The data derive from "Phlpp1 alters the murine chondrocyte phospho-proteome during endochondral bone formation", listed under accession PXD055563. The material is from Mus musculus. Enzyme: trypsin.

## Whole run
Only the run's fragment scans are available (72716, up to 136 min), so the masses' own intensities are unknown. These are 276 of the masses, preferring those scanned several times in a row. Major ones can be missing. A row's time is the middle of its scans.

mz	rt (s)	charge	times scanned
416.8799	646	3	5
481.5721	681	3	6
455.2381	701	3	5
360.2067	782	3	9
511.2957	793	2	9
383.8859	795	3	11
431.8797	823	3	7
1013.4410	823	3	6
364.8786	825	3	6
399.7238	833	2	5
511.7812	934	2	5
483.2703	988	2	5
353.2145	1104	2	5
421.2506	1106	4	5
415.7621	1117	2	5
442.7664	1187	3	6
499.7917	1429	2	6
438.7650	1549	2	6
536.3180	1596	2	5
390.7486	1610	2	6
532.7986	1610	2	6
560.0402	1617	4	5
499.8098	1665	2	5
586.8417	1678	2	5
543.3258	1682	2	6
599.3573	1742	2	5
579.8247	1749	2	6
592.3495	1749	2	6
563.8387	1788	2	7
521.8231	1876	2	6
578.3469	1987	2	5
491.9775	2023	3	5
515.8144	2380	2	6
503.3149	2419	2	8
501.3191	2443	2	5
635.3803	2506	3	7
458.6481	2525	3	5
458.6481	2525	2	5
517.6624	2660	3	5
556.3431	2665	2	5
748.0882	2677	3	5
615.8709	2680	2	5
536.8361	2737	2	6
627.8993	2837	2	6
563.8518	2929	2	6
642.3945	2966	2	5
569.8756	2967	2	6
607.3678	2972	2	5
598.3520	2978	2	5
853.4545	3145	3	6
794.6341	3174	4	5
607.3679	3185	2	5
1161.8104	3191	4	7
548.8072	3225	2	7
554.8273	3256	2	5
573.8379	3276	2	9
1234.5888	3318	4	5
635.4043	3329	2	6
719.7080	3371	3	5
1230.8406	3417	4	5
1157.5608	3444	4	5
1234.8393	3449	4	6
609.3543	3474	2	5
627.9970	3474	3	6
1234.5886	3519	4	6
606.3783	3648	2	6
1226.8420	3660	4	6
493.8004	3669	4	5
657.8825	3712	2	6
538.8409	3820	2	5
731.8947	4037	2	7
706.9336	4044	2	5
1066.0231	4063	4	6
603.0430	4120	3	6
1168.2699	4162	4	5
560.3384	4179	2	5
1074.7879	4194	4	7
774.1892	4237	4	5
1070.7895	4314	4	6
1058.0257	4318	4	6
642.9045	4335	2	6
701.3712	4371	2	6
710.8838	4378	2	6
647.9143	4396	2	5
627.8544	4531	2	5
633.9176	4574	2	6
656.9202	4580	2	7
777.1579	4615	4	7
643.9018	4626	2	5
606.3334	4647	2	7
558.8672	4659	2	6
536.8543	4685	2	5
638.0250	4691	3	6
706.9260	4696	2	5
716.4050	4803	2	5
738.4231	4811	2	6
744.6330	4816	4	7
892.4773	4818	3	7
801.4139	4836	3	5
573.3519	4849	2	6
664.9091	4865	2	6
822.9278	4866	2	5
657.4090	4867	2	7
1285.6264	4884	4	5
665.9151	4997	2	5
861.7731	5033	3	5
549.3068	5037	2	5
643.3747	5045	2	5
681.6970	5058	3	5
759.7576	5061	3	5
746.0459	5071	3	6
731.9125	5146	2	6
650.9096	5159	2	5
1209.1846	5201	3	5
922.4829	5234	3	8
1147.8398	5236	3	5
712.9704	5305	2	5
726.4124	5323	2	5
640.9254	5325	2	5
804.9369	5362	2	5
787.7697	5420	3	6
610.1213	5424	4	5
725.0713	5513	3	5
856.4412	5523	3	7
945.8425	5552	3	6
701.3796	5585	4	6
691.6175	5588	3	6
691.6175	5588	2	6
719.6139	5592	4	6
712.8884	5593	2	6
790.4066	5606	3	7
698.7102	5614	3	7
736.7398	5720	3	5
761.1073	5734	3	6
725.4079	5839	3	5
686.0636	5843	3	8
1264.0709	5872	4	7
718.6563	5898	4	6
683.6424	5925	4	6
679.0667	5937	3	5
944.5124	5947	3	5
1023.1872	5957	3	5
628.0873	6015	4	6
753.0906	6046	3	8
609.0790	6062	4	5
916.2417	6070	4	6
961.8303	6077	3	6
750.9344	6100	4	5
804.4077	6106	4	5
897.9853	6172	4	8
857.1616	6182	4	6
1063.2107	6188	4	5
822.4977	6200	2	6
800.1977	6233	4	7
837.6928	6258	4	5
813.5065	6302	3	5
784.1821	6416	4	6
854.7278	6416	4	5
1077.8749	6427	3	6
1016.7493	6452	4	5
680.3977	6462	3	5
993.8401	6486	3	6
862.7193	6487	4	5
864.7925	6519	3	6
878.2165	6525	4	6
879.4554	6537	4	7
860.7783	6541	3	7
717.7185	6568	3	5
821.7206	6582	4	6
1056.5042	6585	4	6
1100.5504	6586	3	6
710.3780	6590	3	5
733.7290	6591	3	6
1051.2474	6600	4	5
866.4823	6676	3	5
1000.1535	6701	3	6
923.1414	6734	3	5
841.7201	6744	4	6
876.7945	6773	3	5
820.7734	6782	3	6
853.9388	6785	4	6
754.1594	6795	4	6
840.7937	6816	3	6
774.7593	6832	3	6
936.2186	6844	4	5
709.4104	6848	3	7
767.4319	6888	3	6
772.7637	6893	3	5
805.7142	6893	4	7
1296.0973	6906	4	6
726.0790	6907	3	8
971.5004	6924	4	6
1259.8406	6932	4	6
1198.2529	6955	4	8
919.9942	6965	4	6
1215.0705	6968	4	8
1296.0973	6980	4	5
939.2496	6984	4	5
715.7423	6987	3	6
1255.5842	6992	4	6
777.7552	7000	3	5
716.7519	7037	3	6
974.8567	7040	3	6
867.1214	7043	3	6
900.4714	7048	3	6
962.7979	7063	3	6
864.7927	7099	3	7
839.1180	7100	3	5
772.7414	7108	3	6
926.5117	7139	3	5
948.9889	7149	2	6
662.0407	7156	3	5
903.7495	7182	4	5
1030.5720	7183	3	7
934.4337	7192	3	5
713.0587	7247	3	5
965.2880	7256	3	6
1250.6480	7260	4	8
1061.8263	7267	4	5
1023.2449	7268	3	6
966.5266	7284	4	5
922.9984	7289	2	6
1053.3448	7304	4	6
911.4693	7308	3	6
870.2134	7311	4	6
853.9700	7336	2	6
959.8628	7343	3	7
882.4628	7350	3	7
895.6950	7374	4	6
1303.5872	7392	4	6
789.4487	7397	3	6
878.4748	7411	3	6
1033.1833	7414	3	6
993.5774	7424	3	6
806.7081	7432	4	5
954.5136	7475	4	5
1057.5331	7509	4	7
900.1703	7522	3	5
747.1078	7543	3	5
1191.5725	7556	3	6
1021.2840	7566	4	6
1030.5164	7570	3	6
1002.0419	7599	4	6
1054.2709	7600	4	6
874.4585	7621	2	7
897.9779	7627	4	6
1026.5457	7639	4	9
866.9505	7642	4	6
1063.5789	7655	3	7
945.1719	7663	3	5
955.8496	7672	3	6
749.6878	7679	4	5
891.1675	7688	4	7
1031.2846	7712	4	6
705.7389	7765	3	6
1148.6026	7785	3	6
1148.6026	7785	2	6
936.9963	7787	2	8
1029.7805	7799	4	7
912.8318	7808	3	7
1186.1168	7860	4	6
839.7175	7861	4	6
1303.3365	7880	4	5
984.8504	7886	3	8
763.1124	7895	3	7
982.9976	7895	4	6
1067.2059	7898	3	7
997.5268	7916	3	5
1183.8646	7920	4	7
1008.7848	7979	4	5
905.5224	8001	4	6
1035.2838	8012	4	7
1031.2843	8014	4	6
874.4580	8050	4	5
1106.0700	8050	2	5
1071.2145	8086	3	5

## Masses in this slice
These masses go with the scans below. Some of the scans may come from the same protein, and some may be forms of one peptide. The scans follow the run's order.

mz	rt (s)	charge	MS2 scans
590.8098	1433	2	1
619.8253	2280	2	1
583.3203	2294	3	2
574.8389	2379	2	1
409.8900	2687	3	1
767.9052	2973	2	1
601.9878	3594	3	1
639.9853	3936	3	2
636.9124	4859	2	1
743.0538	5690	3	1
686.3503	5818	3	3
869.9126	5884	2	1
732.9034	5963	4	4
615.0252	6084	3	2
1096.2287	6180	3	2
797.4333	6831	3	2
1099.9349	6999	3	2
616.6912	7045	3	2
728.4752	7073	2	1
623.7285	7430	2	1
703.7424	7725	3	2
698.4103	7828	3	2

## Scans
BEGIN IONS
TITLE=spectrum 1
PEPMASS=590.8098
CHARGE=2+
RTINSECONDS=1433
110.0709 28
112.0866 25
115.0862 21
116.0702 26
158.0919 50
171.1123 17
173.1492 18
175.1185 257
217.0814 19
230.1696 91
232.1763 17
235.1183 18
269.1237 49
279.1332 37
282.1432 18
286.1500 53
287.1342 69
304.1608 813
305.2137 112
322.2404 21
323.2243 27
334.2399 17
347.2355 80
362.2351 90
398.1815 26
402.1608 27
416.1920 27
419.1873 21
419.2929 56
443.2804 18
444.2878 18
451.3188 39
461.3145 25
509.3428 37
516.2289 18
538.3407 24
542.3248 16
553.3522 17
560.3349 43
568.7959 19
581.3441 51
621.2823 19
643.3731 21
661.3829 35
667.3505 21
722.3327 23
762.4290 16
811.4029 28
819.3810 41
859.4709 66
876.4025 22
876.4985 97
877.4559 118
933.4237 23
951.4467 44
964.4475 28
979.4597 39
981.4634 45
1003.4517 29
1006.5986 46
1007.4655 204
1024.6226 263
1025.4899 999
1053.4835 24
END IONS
Ion assignments: 112.0866 is imm. R-NH3, 158.0919 is y1-NH3, 175.1185 is y1, 286.1500 is y2-H2O, 287.1342 is y2-NH3, 304.1608 is y2, 305.2137 is whole tag, 334.2399 is a1, 362.2351 is b1, 402.1608 is y3-NH3, 419.1873 is y3, 516.2289 is internal PTTTD, 542.3248 is b3-H2O, 560.3349 is b3, 621.2823 is y5, 643.3731 is b4-H2O, 661.3829 is b4, 722.3327 is y6, 762.4290 is b5, 819.3810 is y7, 877.4559 is b6
Ranked matches:
1. (+304.21)-GPTTTDER (99%)

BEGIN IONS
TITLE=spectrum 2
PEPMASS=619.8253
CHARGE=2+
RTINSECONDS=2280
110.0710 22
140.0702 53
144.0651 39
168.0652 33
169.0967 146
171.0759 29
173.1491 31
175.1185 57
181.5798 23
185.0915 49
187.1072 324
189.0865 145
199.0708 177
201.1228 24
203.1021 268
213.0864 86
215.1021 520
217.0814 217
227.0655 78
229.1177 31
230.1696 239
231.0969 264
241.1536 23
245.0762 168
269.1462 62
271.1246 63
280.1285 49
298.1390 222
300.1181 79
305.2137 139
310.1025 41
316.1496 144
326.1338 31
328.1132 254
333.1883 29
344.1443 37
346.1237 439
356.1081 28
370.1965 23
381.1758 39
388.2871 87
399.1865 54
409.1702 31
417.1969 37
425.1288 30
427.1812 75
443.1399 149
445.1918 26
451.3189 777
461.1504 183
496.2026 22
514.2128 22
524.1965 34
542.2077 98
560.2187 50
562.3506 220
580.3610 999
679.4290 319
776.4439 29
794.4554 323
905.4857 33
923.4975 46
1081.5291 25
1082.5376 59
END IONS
Ion assignments: 187.1072 is a2, 189.0865 is internal DT-CO, 199.0708 is internal DT-H2O, 201.1228 is internal VE-CO, 203.1021 is internal TE-CO, 213.0864 is internal TE-H2O, 215.1021 is b2, 217.0814 is internal DT, 227.0655 is internal ED-H2O, 229.1177 is internal VE, 231.0969 is internal TE, 245.0762 is internal ED, 298.1390 is b3-H2O, 305.2137 is whole tag, 316.1496 is b3, 326.1338 is internal EDV-H2O, 328.1132 is internal DTE-H2O, 344.1443 is internal EDV, 346.1237 is internal DTE, 417.1969 is a4, 427.1812 is b4-H2O, 445.1918 is b4, 451.3189 is y1, 461.1504 is internal DTED, 542.2077 is b5-H2O, 560.2187 is b5, 562.3506 is y2-H2O, 580.3610 is y2, 679.4290 is y3, 776.4439 is y4-H2O, 794.4554 is y4, 905.4857 is y5-H2O, 923.4975 is y5
Ranked matches:
1. VDTEDVEK(+304.21) (99%)

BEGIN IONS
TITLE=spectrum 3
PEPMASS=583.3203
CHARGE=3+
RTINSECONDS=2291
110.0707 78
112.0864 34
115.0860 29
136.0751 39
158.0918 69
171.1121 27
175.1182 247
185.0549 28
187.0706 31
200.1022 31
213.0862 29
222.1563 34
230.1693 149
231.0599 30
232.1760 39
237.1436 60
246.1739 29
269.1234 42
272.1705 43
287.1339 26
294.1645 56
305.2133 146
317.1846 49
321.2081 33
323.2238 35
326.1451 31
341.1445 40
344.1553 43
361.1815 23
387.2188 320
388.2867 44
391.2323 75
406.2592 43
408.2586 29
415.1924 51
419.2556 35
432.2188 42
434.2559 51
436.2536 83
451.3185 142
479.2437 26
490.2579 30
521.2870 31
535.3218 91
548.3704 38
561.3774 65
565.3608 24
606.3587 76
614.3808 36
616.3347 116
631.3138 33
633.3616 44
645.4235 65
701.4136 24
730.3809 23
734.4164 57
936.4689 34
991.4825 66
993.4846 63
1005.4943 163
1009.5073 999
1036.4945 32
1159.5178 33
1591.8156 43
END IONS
Ion assignments: 112.0864 is imm. R-NH3, 136.0751 is imm. Y, 305.2133 is whole tag, 317.1846 is b3(2+), 451.3185 is y1, 614.3808 is y2, 616.3347 is b3-NH3, 633.3616 is b3, 701.4136 is y3
Ranked matches:
1. (+304.21)-GRDPTSESYK(+304.21) (90%)

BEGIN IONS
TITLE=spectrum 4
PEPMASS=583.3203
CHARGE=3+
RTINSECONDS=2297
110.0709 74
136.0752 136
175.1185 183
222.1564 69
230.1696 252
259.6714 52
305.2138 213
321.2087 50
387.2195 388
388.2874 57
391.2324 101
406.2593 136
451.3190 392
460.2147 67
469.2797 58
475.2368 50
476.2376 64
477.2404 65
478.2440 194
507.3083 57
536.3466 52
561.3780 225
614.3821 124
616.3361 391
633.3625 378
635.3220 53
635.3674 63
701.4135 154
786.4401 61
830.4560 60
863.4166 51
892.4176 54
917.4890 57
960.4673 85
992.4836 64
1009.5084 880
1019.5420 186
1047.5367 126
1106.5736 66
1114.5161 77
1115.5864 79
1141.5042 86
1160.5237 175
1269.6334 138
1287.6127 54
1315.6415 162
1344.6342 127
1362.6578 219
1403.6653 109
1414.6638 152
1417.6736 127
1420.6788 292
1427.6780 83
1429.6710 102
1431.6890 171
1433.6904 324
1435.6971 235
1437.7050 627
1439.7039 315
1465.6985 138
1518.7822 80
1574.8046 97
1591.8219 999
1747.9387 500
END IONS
Same precursor as scan 3 and at about the same time. Shared peaks include scan 3's b3, y1, y2 and y3.
Ion assignments: 136.0752 is imm. Y, 259.6714 is b2(2+), 305.2138 is whole tag, 451.3190 is y1, 614.3821 is y2, 616.3361 is b3-NH3, 633.3625 is b3, 701.4135 is y3, 830.4560 is y4, 917.4890 is y5, 1019.5420 is a7, 1047.5367 is b7, 1115.5864 is y7, 1747.9387 is precursor
Ranked matches:
1. (+304.21)-GRDPTSESYK(+304.21) (99%)

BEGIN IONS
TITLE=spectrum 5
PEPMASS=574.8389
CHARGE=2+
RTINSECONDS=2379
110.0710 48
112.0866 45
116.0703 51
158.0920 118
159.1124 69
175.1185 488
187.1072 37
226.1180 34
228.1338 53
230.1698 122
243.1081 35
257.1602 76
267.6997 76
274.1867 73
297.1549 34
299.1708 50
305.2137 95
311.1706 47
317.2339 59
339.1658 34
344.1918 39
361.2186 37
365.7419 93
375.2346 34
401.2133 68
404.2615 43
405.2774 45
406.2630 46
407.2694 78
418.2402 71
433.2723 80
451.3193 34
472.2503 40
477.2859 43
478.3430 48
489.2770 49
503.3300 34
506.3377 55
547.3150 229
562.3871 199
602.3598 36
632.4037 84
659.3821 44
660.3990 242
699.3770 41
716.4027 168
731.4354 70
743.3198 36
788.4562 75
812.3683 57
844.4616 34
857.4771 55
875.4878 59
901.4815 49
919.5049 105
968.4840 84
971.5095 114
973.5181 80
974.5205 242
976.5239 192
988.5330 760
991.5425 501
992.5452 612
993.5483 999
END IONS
Ion assignments: 112.0866 is imm. R-NH3, 158.0920 is y1-NH3, 175.1185 is y1, 228.1338 is internal GGL, 257.1602 is y2-NH3, 274.1867 is y2, 299.1708 is internal GGLA, 305.2137 is whole tag, 344.1918 is y3-NH3, 361.2186 is y3, 401.2133 is y4-NH3, 405.2774 is a1, 418.2402 is y4, 433.2723 is b1, 472.2503 is y5-NH3, 489.2770 is y5, 547.3150 is b3, 602.3598 is y6, 632.4037 is a4, 659.3821 is y7, 660.3990 is b4, 699.3770 is y8-NH3, 716.4027 is y8, 731.4354 is b5, 788.4562 is b6, 857.4771 is b7-H2O, 875.4878 is b7
Ranked matches:
1. (+304.21)-QGGLAGSVR (99%)

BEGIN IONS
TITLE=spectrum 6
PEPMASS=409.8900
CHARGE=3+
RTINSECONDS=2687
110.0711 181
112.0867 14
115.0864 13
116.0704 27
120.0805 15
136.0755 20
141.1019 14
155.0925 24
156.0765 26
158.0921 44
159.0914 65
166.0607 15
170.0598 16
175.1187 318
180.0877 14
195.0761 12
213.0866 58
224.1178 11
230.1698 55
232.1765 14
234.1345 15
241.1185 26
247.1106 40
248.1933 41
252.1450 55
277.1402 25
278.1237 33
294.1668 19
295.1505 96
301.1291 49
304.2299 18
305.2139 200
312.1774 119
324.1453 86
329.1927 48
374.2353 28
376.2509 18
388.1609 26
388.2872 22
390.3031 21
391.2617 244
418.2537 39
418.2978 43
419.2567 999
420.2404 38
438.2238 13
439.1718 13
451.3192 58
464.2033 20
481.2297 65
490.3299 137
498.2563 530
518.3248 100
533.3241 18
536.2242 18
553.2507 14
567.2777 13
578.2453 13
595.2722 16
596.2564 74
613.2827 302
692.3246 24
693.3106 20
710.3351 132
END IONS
Ion assignments: 110.0711 is imm. H, 112.0867 is imm. R-NH3, 158.0921 is y1-NH3, 159.0914 is imm. W, 175.1187 is y1, 213.0866 is internal PN(+0.98), 241.1185 is y3-NH3(2+), 294.1668 is y2-H2O, 295.1505 is y2-NH3, 305.2139 is whole tag, 312.1774 is y2, 324.1453 is internal WH, 391.2617 is a1, 419.2567 is b1, 439.1718 is internal N(+0.98)WH, 481.2297 is y3-NH3, 490.3299 is a2, 498.2563 is y3, 518.3248 is b2, 536.2242 is internal PN(+0.98)WH, 595.2722 is y4-H2O, 596.2564 is y4-NH3, 613.2827 is y4, 693.3106 is y5-NH3, 710.3351 is y5
Ranked matches:
1. (+304.21)-NVPN(+0.98)WHR (99%)

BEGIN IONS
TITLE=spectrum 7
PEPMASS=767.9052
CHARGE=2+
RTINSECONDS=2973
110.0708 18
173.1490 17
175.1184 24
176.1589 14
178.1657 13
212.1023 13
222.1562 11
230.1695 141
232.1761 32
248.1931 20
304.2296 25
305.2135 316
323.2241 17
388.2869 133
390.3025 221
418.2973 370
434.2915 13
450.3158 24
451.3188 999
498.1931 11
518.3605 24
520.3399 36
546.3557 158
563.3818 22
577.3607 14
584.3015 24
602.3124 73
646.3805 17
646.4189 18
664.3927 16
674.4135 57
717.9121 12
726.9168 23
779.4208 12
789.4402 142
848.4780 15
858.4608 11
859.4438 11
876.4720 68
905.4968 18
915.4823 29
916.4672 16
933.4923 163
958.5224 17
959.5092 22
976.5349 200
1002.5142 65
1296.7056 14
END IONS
Ion assignments: 305.2135 is whole tag, 390.3025 is a1, 418.2973 is b1, 434.2915 is y1-NH3, 451.3188 is y1, 518.3605 is a2, 546.3557 is b2, 584.3015 is y2-H2O, 602.3124 is y2, 646.4189 is a3, 674.4135 is b3, 789.4402 is b4, 848.4780 is a5, 858.4608 is b5-H2O, 859.4438 is b5-NH3, 876.4720 is b5, 905.4968 is a6, 915.4823 is b6-H2O, 916.4672 is b6-NH3, 933.4923 is b6
Ranked matches:
1. (+304.21)-IQQDSGC(+47.98)K(+304.21) (90%)

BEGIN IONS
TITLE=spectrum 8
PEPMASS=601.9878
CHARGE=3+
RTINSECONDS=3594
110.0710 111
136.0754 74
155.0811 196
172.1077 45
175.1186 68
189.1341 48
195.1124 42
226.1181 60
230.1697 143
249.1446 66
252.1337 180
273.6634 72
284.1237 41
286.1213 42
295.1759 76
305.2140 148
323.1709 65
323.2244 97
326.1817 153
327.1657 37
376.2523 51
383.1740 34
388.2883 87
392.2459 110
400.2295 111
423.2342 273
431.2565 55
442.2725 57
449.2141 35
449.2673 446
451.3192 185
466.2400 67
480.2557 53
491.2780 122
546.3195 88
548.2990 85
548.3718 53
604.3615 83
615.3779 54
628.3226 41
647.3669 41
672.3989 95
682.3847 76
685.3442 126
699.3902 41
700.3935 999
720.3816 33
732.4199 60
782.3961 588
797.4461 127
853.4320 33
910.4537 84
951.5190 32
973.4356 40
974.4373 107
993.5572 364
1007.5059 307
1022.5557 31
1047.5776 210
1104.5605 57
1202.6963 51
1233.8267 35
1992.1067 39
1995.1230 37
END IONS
Ion assignments: 155.0811 is internal GP, 172.1077 is y1-NH3, 189.1341 is y1, 195.1124 is internal PP, 226.1181 is internal PGA, 249.1446 is y5(2+), 252.1337 is internal GPP, 286.1213 is internal PGM, 305.2140 is whole tag, 323.1709 is internal PPGA, 383.1740 is internal PGMP, 392.2459 is b1, 400.2295 is y4, 431.2565 is b2-H2O, 449.2673 is b2, 480.2557 is y5-NH3, 546.3195 is b3, 628.3226 is y6, 672.3989 is a5, 682.3847 is b5-H2O, 685.3442 is y7, 700.3935 is b5, 782.3961 is y8, 797.4461 is b6, 853.4320 is y9, 910.4537 is y10, 951.5190 is b8, 1007.5059 is y11, 1022.5557 is b9, 1104.5605 is y12
Ranked matches:
1. (+304.21)-SGPPGPPGAPGMPPGGR(+14.02) (90%)

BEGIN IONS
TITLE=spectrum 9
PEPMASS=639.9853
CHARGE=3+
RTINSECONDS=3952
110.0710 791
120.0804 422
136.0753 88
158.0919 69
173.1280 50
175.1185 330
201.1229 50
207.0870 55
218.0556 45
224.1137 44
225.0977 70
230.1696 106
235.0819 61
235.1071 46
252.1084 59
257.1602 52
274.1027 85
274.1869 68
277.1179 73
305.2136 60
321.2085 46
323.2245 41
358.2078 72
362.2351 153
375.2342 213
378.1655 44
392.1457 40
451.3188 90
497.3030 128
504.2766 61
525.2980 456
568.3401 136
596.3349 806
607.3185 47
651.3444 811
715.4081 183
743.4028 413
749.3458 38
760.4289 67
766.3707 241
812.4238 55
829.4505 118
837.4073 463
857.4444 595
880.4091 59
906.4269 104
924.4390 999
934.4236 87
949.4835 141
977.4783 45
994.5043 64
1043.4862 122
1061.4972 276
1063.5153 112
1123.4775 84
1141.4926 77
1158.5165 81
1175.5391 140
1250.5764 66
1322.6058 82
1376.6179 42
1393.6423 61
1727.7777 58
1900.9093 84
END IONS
Ion assignments: 110.0710 is imm. H, 120.0804 is imm. F, 136.0753 is imm. Y, 158.0919 is y1-NH3, 173.1280 is internal TV-CO, 175.1185 is y1, 201.1229 is internal TV, 207.0870 is internal HS-H2O, 224.1137 is internal NH-CO, 225.0977 is internal HS, 235.1071 is internal YA, 252.1084 is internal NH, 257.1602 is y2-NH3, 274.1027 is internal SAD, 274.1869 is y2, 277.1179 is internal FE, 305.2136 is whole tag, 358.2078 is y3-NH3, 362.2351 is b1, 375.2342 is y3, 378.1655 is internal FET, 392.1457 is internal DFE, 497.3030 is a2, 504.2766 is y4, 525.2980 is b2, 568.3401 is a3, 596.3349 is b3, 651.3444 is y5, 715.4081 is a4, 743.4028 is b4, 749.3458 is y6-NH3, 766.3707 is y6, 829.4505 is a5, 837.4073 is y7, 857.4444 is b5, 906.4269 is y8-H2O, 924.4390 is y8, 977.4783 is b6-NH3, 994.5043 is b6, 1043.4862 is y9-H2O, 1061.4972 is y9, 1158.5165 is y10-NH3, 1175.5391 is y10, 1250.5764 is b9-NH3, 1322.6058 is y11, 1376.6179 is y12-NH3, 1393.6423 is y12
Ranked matches:
1. (+304.21)-GYAFNHSADFETVR (99%)

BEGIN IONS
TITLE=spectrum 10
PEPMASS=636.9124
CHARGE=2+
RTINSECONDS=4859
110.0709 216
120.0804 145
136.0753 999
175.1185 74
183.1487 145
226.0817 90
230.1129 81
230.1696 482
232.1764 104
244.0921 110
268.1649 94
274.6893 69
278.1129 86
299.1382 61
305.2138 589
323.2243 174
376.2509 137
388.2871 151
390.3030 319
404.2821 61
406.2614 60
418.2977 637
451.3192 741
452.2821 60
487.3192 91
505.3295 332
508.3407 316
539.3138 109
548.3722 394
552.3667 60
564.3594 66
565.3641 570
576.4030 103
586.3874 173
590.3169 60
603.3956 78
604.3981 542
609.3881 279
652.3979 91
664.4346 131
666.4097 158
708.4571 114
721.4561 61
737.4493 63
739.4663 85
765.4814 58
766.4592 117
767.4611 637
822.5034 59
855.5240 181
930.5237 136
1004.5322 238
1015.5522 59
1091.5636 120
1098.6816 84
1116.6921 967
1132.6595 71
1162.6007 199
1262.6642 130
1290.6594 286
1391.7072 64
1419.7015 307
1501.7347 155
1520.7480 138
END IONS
Ion assignments: -
Ranked matches: no peptide assigned
A peptide near this m/z would explain some peaks: (+304.21)-ISVYYNEATGGK(+304.21) [z=3] - 451.3192 is y1, 505.3295 is b2, 508.3407 is y2, 565.3641 is y3, 604.3981 is b3, 666.4097 is y4, 737.4493 is y5, 767.4611 is b4, 930.5237 is b5

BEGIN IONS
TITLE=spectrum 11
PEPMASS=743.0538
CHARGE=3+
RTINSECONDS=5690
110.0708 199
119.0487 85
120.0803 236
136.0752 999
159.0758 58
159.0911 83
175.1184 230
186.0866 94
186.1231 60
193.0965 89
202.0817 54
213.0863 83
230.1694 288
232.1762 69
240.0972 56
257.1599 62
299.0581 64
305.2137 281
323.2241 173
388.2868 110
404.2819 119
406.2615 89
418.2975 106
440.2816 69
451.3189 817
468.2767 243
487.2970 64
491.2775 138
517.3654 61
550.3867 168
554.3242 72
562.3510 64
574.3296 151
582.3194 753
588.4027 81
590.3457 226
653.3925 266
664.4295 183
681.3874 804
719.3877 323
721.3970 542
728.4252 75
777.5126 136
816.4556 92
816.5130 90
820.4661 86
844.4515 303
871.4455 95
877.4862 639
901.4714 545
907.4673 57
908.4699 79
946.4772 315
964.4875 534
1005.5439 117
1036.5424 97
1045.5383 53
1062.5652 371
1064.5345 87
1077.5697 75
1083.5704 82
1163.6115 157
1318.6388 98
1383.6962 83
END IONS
Ion assignments: 120.0803 is imm. F, 136.0752 is imm. Y, 159.0758 is internal TG, 175.1184 is y1, 186.0866 is internal GQ, 202.0817 is internal SN, 257.1599 is y2-NH3, 305.2137 is whole tag, 440.2816 is a1, 468.2767 is b1, 487.2970 is y4, 554.3242 is a2, 574.3296 is y5, 582.3194 is b2, 653.3925 is a3, 681.3874 is b3, 721.3970 is y6, 816.4556 is a4, 820.4661 is y7, 844.4515 is b4, 877.4862 is y8, 901.4714 is b5, 1005.5439 is y9, 1036.5424 is a6, 1045.5383 is y10-NH3, 1062.5652 is y10, 1064.5345 is b6, 1163.6115 is y11, 1383.6962 is y13
Ranked matches:
1. (+304.21)-YNVYGYTGQGVFSNVVR (99%)
Likely co-fragmented peptide: (+304.21)-GEVETSGIGDSILNVK(+304.21) [z=3] - 451.3189 is y1, 491.2775 is b2, 550.3867 is y2, 590.3457 is b3, 664.4295 is y3, 719.3877 is b4, 777.5126 is y4, 907.4673 is b6, 964.4875 is b7, 1077.5697 is b8

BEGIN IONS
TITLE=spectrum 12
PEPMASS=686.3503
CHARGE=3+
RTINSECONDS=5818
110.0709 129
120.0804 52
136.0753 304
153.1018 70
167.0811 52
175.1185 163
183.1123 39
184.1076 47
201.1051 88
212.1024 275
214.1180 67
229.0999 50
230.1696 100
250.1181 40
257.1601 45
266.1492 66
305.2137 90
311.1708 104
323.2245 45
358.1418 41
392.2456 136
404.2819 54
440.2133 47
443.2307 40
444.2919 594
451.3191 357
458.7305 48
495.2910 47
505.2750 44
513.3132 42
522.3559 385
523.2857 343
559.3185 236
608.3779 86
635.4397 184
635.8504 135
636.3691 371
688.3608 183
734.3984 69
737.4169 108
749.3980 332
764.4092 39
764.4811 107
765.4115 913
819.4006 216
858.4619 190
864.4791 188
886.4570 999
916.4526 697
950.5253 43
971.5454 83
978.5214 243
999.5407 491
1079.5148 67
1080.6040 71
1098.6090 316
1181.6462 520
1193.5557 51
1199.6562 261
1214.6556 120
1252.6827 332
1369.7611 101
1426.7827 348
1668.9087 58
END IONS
Ion assignments: 136.0753 is imm. Y, 175.1185 is y1, 201.1051 is internal PM-CO, 214.1180 is internal VN, 229.0999 is internal PM, 257.1601 is y2-NH3, 305.2137 is whole tag, 358.1418 is internal PME, 392.2456 is b1, 444.2919 is y4, 458.7305 is y8(2+), 495.2910 is a2, 505.2750 is b2-H2O, 523.2857 is b2, 559.3185 is y5, 608.3779 is a3, 636.3691 is b3, 688.3608 is y6, 737.4169 is a4, 765.4115 is b4, 819.4006 is y7, 864.4791 is b5, 916.4526 is y8, 950.5253 is a6, 978.5214 is b6, 1079.5148 is y9, 1193.5557 is y10
Ranked matches:
1. (+304.21)-SMLEVNYPMEN(+0.98)GIVR (99%)

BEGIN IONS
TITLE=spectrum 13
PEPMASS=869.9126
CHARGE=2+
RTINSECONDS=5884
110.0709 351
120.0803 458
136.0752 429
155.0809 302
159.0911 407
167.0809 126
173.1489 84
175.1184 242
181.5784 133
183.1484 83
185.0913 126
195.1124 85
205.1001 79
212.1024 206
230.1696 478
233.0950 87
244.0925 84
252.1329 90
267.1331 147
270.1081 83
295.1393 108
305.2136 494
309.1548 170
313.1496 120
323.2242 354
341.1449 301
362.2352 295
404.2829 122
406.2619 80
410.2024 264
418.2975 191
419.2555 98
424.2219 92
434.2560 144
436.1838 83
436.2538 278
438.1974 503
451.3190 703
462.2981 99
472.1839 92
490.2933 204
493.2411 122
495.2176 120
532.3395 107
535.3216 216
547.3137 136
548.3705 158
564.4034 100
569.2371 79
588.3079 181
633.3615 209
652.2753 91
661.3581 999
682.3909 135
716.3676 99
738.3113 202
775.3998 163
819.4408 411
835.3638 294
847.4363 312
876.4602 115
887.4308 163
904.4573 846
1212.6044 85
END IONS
Ion assignments: 120.0803 is imm. F, 159.0911 is imm. W, 212.1024 is internal PGG, 244.0925 is internal GGE, 252.1329 is internal GPP, 267.1331 is y2, 305.2136 is whole tag, 309.1548 is internal GPPG, 341.1449 is internal PGGE, 362.2352 is b1, 438.1974 is internal PPGGE, 462.2981 is a2, 472.1839 is internal PGGEM, 490.2933 is b2, 547.3137 is b3, 569.2371 is internal PPGGEM, 633.3615 is a4, 661.3581 is b4, 738.3113 is y7, 819.4408 is a5, 835.3638 is y8, 847.4363 is b5, 876.4602 is a6, 887.4308 is b6-NH3, 904.4573 is b6, 1212.6044 is b10
Ranked matches:
1. (+304.21)-GQGNWGPPGGEMTF (99%)

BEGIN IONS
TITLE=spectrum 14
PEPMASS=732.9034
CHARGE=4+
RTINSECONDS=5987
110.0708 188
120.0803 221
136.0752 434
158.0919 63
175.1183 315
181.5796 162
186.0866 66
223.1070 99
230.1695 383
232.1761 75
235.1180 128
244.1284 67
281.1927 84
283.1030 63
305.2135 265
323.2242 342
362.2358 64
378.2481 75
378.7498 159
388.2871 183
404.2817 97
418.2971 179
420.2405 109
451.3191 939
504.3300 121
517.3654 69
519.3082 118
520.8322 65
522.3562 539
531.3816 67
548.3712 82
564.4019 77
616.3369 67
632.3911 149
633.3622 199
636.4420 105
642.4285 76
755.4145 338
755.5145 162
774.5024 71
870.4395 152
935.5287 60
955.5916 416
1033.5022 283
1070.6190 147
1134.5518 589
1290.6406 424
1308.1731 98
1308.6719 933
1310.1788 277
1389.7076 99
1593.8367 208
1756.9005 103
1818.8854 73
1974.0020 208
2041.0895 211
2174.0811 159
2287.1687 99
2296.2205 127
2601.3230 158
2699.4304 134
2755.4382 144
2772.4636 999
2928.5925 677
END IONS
Ion assignments: 136.0752 is imm. Y, 158.0919 is y1-NH3, 175.1183 is y1, 305.2135 is whole tag, 362.2358 is b1, 616.3369 is b3-NH3, 633.3622 is b3, 642.4285 is y5, 755.5145 is y6, 955.5916 is y8, 1070.6190 is y9, 1974.0020 is b12, 2174.0811 is b14, 2287.1687 is b15, 2296.2205 is y17, 2928.5925 is precursor
Ranked matches:
1. (+304.21)-GRDPTSESYK(+304.21)EDAELLLQIR (90%)

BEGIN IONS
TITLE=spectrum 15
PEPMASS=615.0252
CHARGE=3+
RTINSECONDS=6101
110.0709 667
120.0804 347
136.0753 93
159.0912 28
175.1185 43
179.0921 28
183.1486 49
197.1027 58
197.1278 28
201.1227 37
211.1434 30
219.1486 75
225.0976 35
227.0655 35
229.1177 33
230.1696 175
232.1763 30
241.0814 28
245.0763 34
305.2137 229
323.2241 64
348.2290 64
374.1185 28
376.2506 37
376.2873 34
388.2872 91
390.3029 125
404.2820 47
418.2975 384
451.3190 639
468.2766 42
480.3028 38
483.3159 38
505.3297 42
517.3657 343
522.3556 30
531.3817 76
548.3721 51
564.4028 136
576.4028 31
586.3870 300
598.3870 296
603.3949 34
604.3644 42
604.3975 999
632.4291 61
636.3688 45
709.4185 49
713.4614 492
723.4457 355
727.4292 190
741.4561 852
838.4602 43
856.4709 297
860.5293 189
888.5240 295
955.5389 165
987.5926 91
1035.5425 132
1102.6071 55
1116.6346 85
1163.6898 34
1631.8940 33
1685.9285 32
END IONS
Ion assignments: 110.0709 is imm. H, 120.0804 is imm. F, 197.1027 is internal SH-CO, 201.1227 is internal VE-CO, 225.0976 is internal SH, 229.1177 is internal VE, 305.2137 is whole tag, 390.3029 is a1, 418.2975 is b1, 451.3190 is y1, 517.3657 is b2, 576.4028 is a3, 586.3870 is b3-H2O, 598.3870 is y2, 604.3975 is b3, 709.4185 is y3-H2O, 713.4614 is a4, 723.4457 is b4-H2O, 727.4292 is y3, 741.4561 is b4, 838.4602 is y4-H2O, 856.4709 is y4, 860.5293 is a5, 888.5240 is b5, 955.5389 is y5, 987.5926 is b6, 1102.6071 is y6, 1116.6346 is b7
Ranked matches:
1. (+304.21)-LVSHFVEEFK(+304.21) (99%)

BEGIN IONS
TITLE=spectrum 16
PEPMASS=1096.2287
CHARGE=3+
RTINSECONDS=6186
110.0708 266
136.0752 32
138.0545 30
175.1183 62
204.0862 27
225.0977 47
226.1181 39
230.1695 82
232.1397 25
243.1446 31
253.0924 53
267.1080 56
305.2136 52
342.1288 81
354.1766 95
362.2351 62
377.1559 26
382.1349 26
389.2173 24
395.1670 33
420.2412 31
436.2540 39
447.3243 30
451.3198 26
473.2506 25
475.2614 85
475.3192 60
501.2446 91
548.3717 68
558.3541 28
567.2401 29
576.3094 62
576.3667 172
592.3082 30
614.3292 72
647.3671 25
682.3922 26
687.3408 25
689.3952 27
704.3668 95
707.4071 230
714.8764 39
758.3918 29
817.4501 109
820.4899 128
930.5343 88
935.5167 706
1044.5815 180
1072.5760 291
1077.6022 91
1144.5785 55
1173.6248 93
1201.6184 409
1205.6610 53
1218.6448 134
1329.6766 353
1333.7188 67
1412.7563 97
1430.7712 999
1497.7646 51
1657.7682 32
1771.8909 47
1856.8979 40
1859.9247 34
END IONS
Ion assignments: 110.0708 is imm. H, 175.1183 is y1, 225.0977 is internal DH-CO, 226.1181 is internal PGA, 232.1397 is y2, 253.0924 is internal DH, 267.1080 is internal HE, 305.2136 is whole tag, 342.1288 is internal PED, 354.1766 is internal PGAQ, 362.2351 is b1, 377.1559 is internal HEQ-H2O, 382.1349 is internal DHE, 389.2173 is internal QFL, 395.1670 is internal HEQ, 447.3243 is a2, 475.2614 is y5, 475.3192 is b2, 501.2446 is internal PGAQF, 548.3717 is a3, 558.3541 is b3-H2O, 567.2401 is internal PEDPGA, 576.3094 is y6, 576.3667 is b3, 592.3082 is b8-H2O(2+), 614.3292 is internal PGAQFL, 687.3408 is y7-NH3, 689.3952 is b4-H2O, 704.3668 is y7, 707.4071 is b4, 714.8764 is b10(2+), 758.3918 is b11(2+), 817.4501 is y8, 820.4899 is b5, 930.5343 is y9, 935.5167 is b6, 1044.5815 is a7, 1072.5760 is b7, 1077.6022 is y10, 1173.6248 is a8, 1201.6184 is b8, 1205.6610 is y11, 1329.6766 is b9, 1333.7188 is y13, 1412.7563 is y14-H2O, 1430.7712 is y14, 1497.7646 is b11-H2O, 1771.8909 is y17, 1856.8979 is b14
Ranked matches:
1. (+304.21)-GLTMLDHEQVSPEDPGAQFLIQTGSVGR (99%)

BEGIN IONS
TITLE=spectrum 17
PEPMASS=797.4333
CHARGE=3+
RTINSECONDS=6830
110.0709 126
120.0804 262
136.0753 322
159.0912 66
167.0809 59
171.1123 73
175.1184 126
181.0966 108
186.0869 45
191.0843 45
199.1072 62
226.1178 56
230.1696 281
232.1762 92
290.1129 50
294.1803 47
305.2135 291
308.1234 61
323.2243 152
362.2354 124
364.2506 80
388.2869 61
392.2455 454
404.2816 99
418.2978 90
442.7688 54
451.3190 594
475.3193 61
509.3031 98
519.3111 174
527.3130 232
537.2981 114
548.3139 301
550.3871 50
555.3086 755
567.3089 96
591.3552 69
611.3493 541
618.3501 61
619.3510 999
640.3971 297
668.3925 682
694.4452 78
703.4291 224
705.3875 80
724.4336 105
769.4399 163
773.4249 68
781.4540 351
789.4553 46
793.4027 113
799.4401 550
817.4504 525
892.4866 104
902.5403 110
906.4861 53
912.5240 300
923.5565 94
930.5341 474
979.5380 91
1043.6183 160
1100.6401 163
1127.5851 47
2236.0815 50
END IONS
Ion assignments: 136.0753 is imm. Y, 159.0912 is imm. W, 171.1123 is internal IG, 181.0966 is internal PT-H2O, 186.0869 is internal QG, 199.1072 is internal PT, 290.1129 is internal GYS-H2O, 305.2135 is whole tag, 308.1234 is internal GYS, 362.2354 is b1, 451.3190 is y1, 548.3139 is b2, 591.3552 is a3, 611.3493 is y2, 619.3510 is b3, 724.4336 is y3, 781.4540 is y4, 789.4553 is a5, 799.4401 is b5-H2O, 817.4504 is b5, 892.4866 is y5-NH3, 902.5403 is a6, 912.5240 is b6-H2O, 930.5341 is b6, 1043.6183 is b7, 1100.6401 is b8, 1127.5851 is y7
Ranked matches:
1. (+304.21)-GWAPTLIGYSMQGLC(+57.02)K(+304.21) (99%)

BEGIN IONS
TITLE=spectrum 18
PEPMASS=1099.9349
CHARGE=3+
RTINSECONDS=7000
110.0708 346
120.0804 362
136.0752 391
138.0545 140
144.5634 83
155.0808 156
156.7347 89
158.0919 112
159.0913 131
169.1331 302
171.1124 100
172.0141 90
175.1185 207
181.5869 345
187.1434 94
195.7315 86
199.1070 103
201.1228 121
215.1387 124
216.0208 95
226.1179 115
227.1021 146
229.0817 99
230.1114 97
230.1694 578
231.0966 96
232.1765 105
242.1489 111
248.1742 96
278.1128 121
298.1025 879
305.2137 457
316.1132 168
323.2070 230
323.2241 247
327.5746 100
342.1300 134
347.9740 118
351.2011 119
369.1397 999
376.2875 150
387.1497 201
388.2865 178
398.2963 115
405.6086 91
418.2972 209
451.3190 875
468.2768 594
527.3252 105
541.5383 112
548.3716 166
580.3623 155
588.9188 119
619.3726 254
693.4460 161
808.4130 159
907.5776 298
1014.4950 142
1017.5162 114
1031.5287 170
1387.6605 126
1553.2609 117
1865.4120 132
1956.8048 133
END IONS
Ion assignments: 110.0708 is imm. H, 226.1179 is internal PAG, 229.0817 is b2, 298.1025 is b3-H2O, 305.2137 is whole tag, 316.1132 is b3, 351.2011 is internal PGPV, 369.1397 is b4-H2O, 387.1497 is b4, 451.3190 is y1, 580.3623 is y2, 693.4460 is y3, 907.5776 is y5
Ranked matches:
1. (+42.01)-GESALEPGPVPETPAGGPVHAVTVVTLLEK(+304.21) (60%)
2. none of these (40%)

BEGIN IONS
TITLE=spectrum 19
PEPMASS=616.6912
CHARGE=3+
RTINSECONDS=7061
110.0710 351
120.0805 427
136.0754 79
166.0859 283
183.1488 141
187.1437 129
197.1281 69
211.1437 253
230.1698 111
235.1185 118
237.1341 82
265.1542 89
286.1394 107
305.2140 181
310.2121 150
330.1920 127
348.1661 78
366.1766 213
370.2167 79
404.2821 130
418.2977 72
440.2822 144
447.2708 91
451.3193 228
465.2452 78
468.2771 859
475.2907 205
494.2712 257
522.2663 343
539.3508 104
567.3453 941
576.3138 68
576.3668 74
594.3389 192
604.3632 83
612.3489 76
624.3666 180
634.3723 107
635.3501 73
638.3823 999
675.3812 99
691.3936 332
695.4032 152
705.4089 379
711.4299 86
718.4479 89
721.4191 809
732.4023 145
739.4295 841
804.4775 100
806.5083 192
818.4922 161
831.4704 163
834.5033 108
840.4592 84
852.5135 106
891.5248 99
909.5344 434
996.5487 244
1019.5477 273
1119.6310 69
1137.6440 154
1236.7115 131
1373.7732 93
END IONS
Ion assignments: 110.0710 is imm. H, 120.0805 is imm. F, 136.0754 is imm. Y, 166.0859 is y1, 183.1488 is internal PL-CO, 211.1437 is internal PL, 235.1185 is internal HP, 237.1341 is internal VH, 265.1542 is y2, 286.1394 is internal GVE, 305.2140 is whole tag, 310.2121 is internal PLV, 348.1661 is internal EVH-H2O, 366.1766 is internal EVH, 440.2822 is a1, 447.2708 is internal VHPL, 465.2452 is internal VEVH, 468.2771 is b1, 475.2907 is y4, 539.3508 is a2, 567.3453 is b2, 612.3489 is y5, 638.3823 is b3, 711.4299 is a4, 721.4191 is b4-H2O, 739.4295 is b4, 834.5033 is b5-H2O, 840.4592 is y7, 852.5135 is b5, 891.5248 is b6-H2O, 909.5344 is b6, 996.5487 is y9, 1119.6310 is b8-H2O, 1137.6440 is b8, 1236.7115 is b9, 1373.7732 is b10
Ranked matches:
1. (+304.21)-YVATLGVEVHPLVF (99%)

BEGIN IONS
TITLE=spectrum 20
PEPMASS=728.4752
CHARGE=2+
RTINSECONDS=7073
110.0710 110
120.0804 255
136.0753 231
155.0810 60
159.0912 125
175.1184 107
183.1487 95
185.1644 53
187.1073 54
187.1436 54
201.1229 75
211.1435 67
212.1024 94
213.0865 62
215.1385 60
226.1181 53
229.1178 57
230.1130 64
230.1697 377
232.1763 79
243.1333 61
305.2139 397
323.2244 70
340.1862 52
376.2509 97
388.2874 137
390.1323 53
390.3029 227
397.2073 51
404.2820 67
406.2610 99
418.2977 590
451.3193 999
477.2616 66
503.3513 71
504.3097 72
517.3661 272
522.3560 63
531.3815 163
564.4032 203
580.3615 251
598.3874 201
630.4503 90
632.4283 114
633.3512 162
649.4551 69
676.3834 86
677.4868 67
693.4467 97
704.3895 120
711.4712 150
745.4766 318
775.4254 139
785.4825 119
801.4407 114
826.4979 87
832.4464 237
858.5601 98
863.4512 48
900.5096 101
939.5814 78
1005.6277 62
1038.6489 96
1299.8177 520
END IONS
Ion assignments: 120.0804 is imm. F, 305.2139 is whole tag, 390.3029 is a1, 418.2977 is b1, 451.3193 is y1, 517.3661 is b2, 564.4032 is y2, 630.4503 is b3, 711.4712 is y3, 745.4766 is b4, 826.4979 is y4, 939.5814 is y5, 1005.6277 is b6, 1038.6489 is y6
Ranked matches:
1. (+304.21)-IVLDFLK(+304.21) (98%)

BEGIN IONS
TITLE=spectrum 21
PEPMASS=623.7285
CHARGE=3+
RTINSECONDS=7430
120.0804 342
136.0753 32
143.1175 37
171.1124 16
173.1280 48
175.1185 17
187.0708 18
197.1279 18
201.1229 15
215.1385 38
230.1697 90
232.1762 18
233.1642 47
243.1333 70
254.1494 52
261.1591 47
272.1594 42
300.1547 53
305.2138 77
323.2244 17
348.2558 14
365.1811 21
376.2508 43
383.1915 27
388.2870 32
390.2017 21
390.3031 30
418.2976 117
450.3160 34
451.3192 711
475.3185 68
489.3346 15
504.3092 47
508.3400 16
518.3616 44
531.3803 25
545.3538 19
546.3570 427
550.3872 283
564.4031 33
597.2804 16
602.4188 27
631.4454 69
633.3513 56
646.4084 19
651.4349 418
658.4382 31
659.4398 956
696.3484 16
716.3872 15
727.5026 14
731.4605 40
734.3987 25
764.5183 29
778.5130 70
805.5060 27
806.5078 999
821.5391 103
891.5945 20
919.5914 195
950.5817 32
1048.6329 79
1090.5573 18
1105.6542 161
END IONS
Ion assignments: 120.0804 is imm. F, 143.1175 is internal GI-CO, 171.1124 is internal GI, 173.1280 is internal TV-CO, 187.0708 is internal EG, 197.1279 is internal IT-H2O, 201.1229 is internal TV, 215.1385 is internal IT, 233.1642 is internal IF-CO, 243.1333 is internal LE, 254.1494 is internal GIT-H2O, 261.1591 is internal IF, 272.1594 is internal GIT, 300.1547 is internal LEG, 305.2138 is whole tag, 390.2017 is internal FLE, 390.3031 is a1, 418.2976 is b1, 451.3192 is y1, 475.3185 is b2, 518.3616 is a3, 546.3570 is b3, 550.3872 is y2, 631.4454 is a4, 651.4349 is y3, 659.4398 is b4, 764.5183 is y4, 778.5130 is a5, 806.5078 is b5, 821.5391 is y5, 891.5945 is a6, 919.5914 is b6, 950.5817 is y6, 1048.6329 is b7, 1105.6542 is b8
Ranked matches:
1. (+304.21)-LGAIFLEGITVK(+304.21) (99%)

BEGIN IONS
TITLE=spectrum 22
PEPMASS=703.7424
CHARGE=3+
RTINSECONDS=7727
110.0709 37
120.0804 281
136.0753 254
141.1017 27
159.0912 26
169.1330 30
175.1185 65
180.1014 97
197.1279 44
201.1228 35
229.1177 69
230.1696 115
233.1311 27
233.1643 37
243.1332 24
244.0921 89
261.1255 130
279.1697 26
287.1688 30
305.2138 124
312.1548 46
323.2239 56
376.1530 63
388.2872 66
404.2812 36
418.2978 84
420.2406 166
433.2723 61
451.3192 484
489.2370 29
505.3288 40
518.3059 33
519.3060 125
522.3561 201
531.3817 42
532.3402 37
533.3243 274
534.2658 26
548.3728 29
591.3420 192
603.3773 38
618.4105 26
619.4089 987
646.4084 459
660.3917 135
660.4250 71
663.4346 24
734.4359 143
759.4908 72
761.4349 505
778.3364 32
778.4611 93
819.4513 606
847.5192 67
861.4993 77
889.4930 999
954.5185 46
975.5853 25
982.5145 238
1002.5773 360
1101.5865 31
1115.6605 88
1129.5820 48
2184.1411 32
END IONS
Ion assignments: 201.1228 is internal LD-CO, 229.1177 is internal LD, 233.1311 is internal LM(+15.99)-CO, 244.0921 is internal DQ, 261.1255 is internal LM(+15.99), 305.2138 is whole tag, 376.1530 is internal M(+15.99)LD, 420.2406 is b1, 451.3192 is y1, 489.2370 is internal LM(+15.99)LD, 505.3288 is a2, 522.3561 is y2, 533.3243 is b2, 618.4105 is a3, 619.4089 is y3, 646.4084 is b3, 734.4359 is y4, 761.4349 is b4, 847.5192 is y5, 861.4993 is a5, 889.4930 is b5, 1002.5773 is b6, 1115.6605 is b7
Ranked matches:
1. (+304.21)-DLLDQILM(+15.99)LDPAK(+304.21) (99%)

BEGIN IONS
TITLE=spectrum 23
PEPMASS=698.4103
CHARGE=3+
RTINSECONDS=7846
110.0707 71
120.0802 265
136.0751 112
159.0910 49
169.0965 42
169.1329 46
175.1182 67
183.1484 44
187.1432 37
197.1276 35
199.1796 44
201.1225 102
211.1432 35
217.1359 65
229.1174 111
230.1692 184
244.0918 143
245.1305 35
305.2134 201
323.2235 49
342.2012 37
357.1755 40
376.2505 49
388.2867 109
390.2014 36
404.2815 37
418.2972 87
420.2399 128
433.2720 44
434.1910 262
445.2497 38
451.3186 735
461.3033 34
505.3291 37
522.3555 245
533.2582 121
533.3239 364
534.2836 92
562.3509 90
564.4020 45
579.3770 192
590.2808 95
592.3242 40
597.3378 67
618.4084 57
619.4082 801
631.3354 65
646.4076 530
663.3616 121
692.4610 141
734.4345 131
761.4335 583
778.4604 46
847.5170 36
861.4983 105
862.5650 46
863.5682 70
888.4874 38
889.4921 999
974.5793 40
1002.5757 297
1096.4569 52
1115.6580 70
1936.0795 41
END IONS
Compared with scan 22, the neutral mass is about 16.00 Da lighter. The peaks in common include that scan's b5, b6, b7, y1, y2, y3, y4 and y5.
Ion assignments: 169.0965 is internal PA, 201.1225 is internal LD-CO, 217.1359 is internal LM-CO, 229.1174 is internal LD, 244.0918 is internal DQ, 245.1305 is internal LM, 305.2134 is whole tag, 342.2012 is internal LLD, 357.1755 is internal LDQ, 420.2399 is b1, 451.3186 is y1, 505.3291 is a2, 522.3555 is y2, 533.3239 is b2, 618.4084 is a3, 619.4082 is y3, 646.4076 is b3, 734.4345 is y4, 761.4335 is b4, 847.5170 is y5, 861.4983 is a5, 889.4921 is b5, 974.5793 is a6, 1002.5757 is b6, 1115.6580 is b7
Ranked matches:
1. (+304.21)-DLLDQILMLDPAK(+304.21) (99%)

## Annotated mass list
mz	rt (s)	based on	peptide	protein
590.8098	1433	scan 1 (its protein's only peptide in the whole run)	(+304.21)-GPTTTDER	Topors (rests on one peptide)
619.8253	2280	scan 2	VDTEDVEK(+304.21)	Sae1
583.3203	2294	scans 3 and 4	(+304.21)-GRDPTSESYK(+304.21)	Sae1
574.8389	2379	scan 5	(+304.21)-QGGLAGSVR	Cavin3
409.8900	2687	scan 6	(+304.21)-NVPN(+0.98)WHR	Ran
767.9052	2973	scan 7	(+304.21)-IQQDSGC(+47.98)K(+304.21)	Khsrp
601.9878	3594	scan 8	(+304.21)-SGPPGPPGAPGMPPGGR(+14.02)	Khsrp
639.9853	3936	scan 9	(+304.21)-GYAFNHSADFETVR	Actr2
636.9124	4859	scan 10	unassigned	-
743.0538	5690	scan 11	(+304.21)-YNVYGYTGQGVFSNVVR	Prp4k
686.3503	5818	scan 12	(+304.21)-SMLEVNYPMEN(+0.98)GIVR	Actr2
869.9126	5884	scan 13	(+304.21)-GQGNWGPPGGEMTF	Khsrp
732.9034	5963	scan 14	(+304.21)-GRDPTSESYK(+304.21)EDAELLLQIR	Sae1
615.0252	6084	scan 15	(+304.21)-LVSHFVEEFK(+304.21)	Hspa1l (or a close relative)
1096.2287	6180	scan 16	(+304.21)-GLTMLDHEQVSPEDPGAQFLIQTGSVGR	Sae1
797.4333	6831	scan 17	(+304.21)-GWAPTLIGYSMQGLC(+57.02)K(+304.21)	Slc25a3
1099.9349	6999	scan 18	(+42.01)-GESALEPGPVPETPAGGPVHAVTVVTLLEK(+304.21) (uncertain)	Cavin3, if the peptide is right
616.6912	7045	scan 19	(+304.21)-YVATLGVEVHPLVF	Ran
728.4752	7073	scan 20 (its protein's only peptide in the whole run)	(+304.21)-IVLDFLK(+304.21)	Prl7c1 (rests on one peptide)
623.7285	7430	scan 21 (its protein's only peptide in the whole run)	(+304.21)-LGAIFLEGITVK(+304.21)	Rngtt (rests on one peptide)
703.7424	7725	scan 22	(+304.21)-DLLDQILM(+15.99)LDPAK(+304.21)	Prp4k
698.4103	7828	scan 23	(+304.21)-DLLDQILMLDPAK(+304.21)	Prp4k

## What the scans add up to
- Scans 2, 3, 4, 14 and 16: 4 peptides of SUMO-activating enzyme subunit 1 (Sae1, Q9R1T2). These scans cover residues 66-93, 114-121 and 258-277 of its 350 residues.
- Scans 6 and 19: 2 peptides of GTP-binding nuclear protein Ran (Ran, P62827). These scans cover residues 39-52 and 100-106 of its 216 residues.
- Scans 7, 8 and 13: 3 peptides of Far upstream element-binding protein 2 (Khsrp, Q3U0V1). These scans cover residues 171-178, 396-412 and 417-430 of its 748 residues.
- Scans 9 and 12: 2 peptides of Actin-related protein 2 (Actr2, P61161). These scans cover residues 66-80 and 201-214 of its 394 residues.
- Scans 11, 22 and 23: 2 peptides of Serine/threonine-protein kinase PRP4 homolog (Prp4k, Q61136). These scans cover residues 687-703 and 978-990 of its 1007 residues.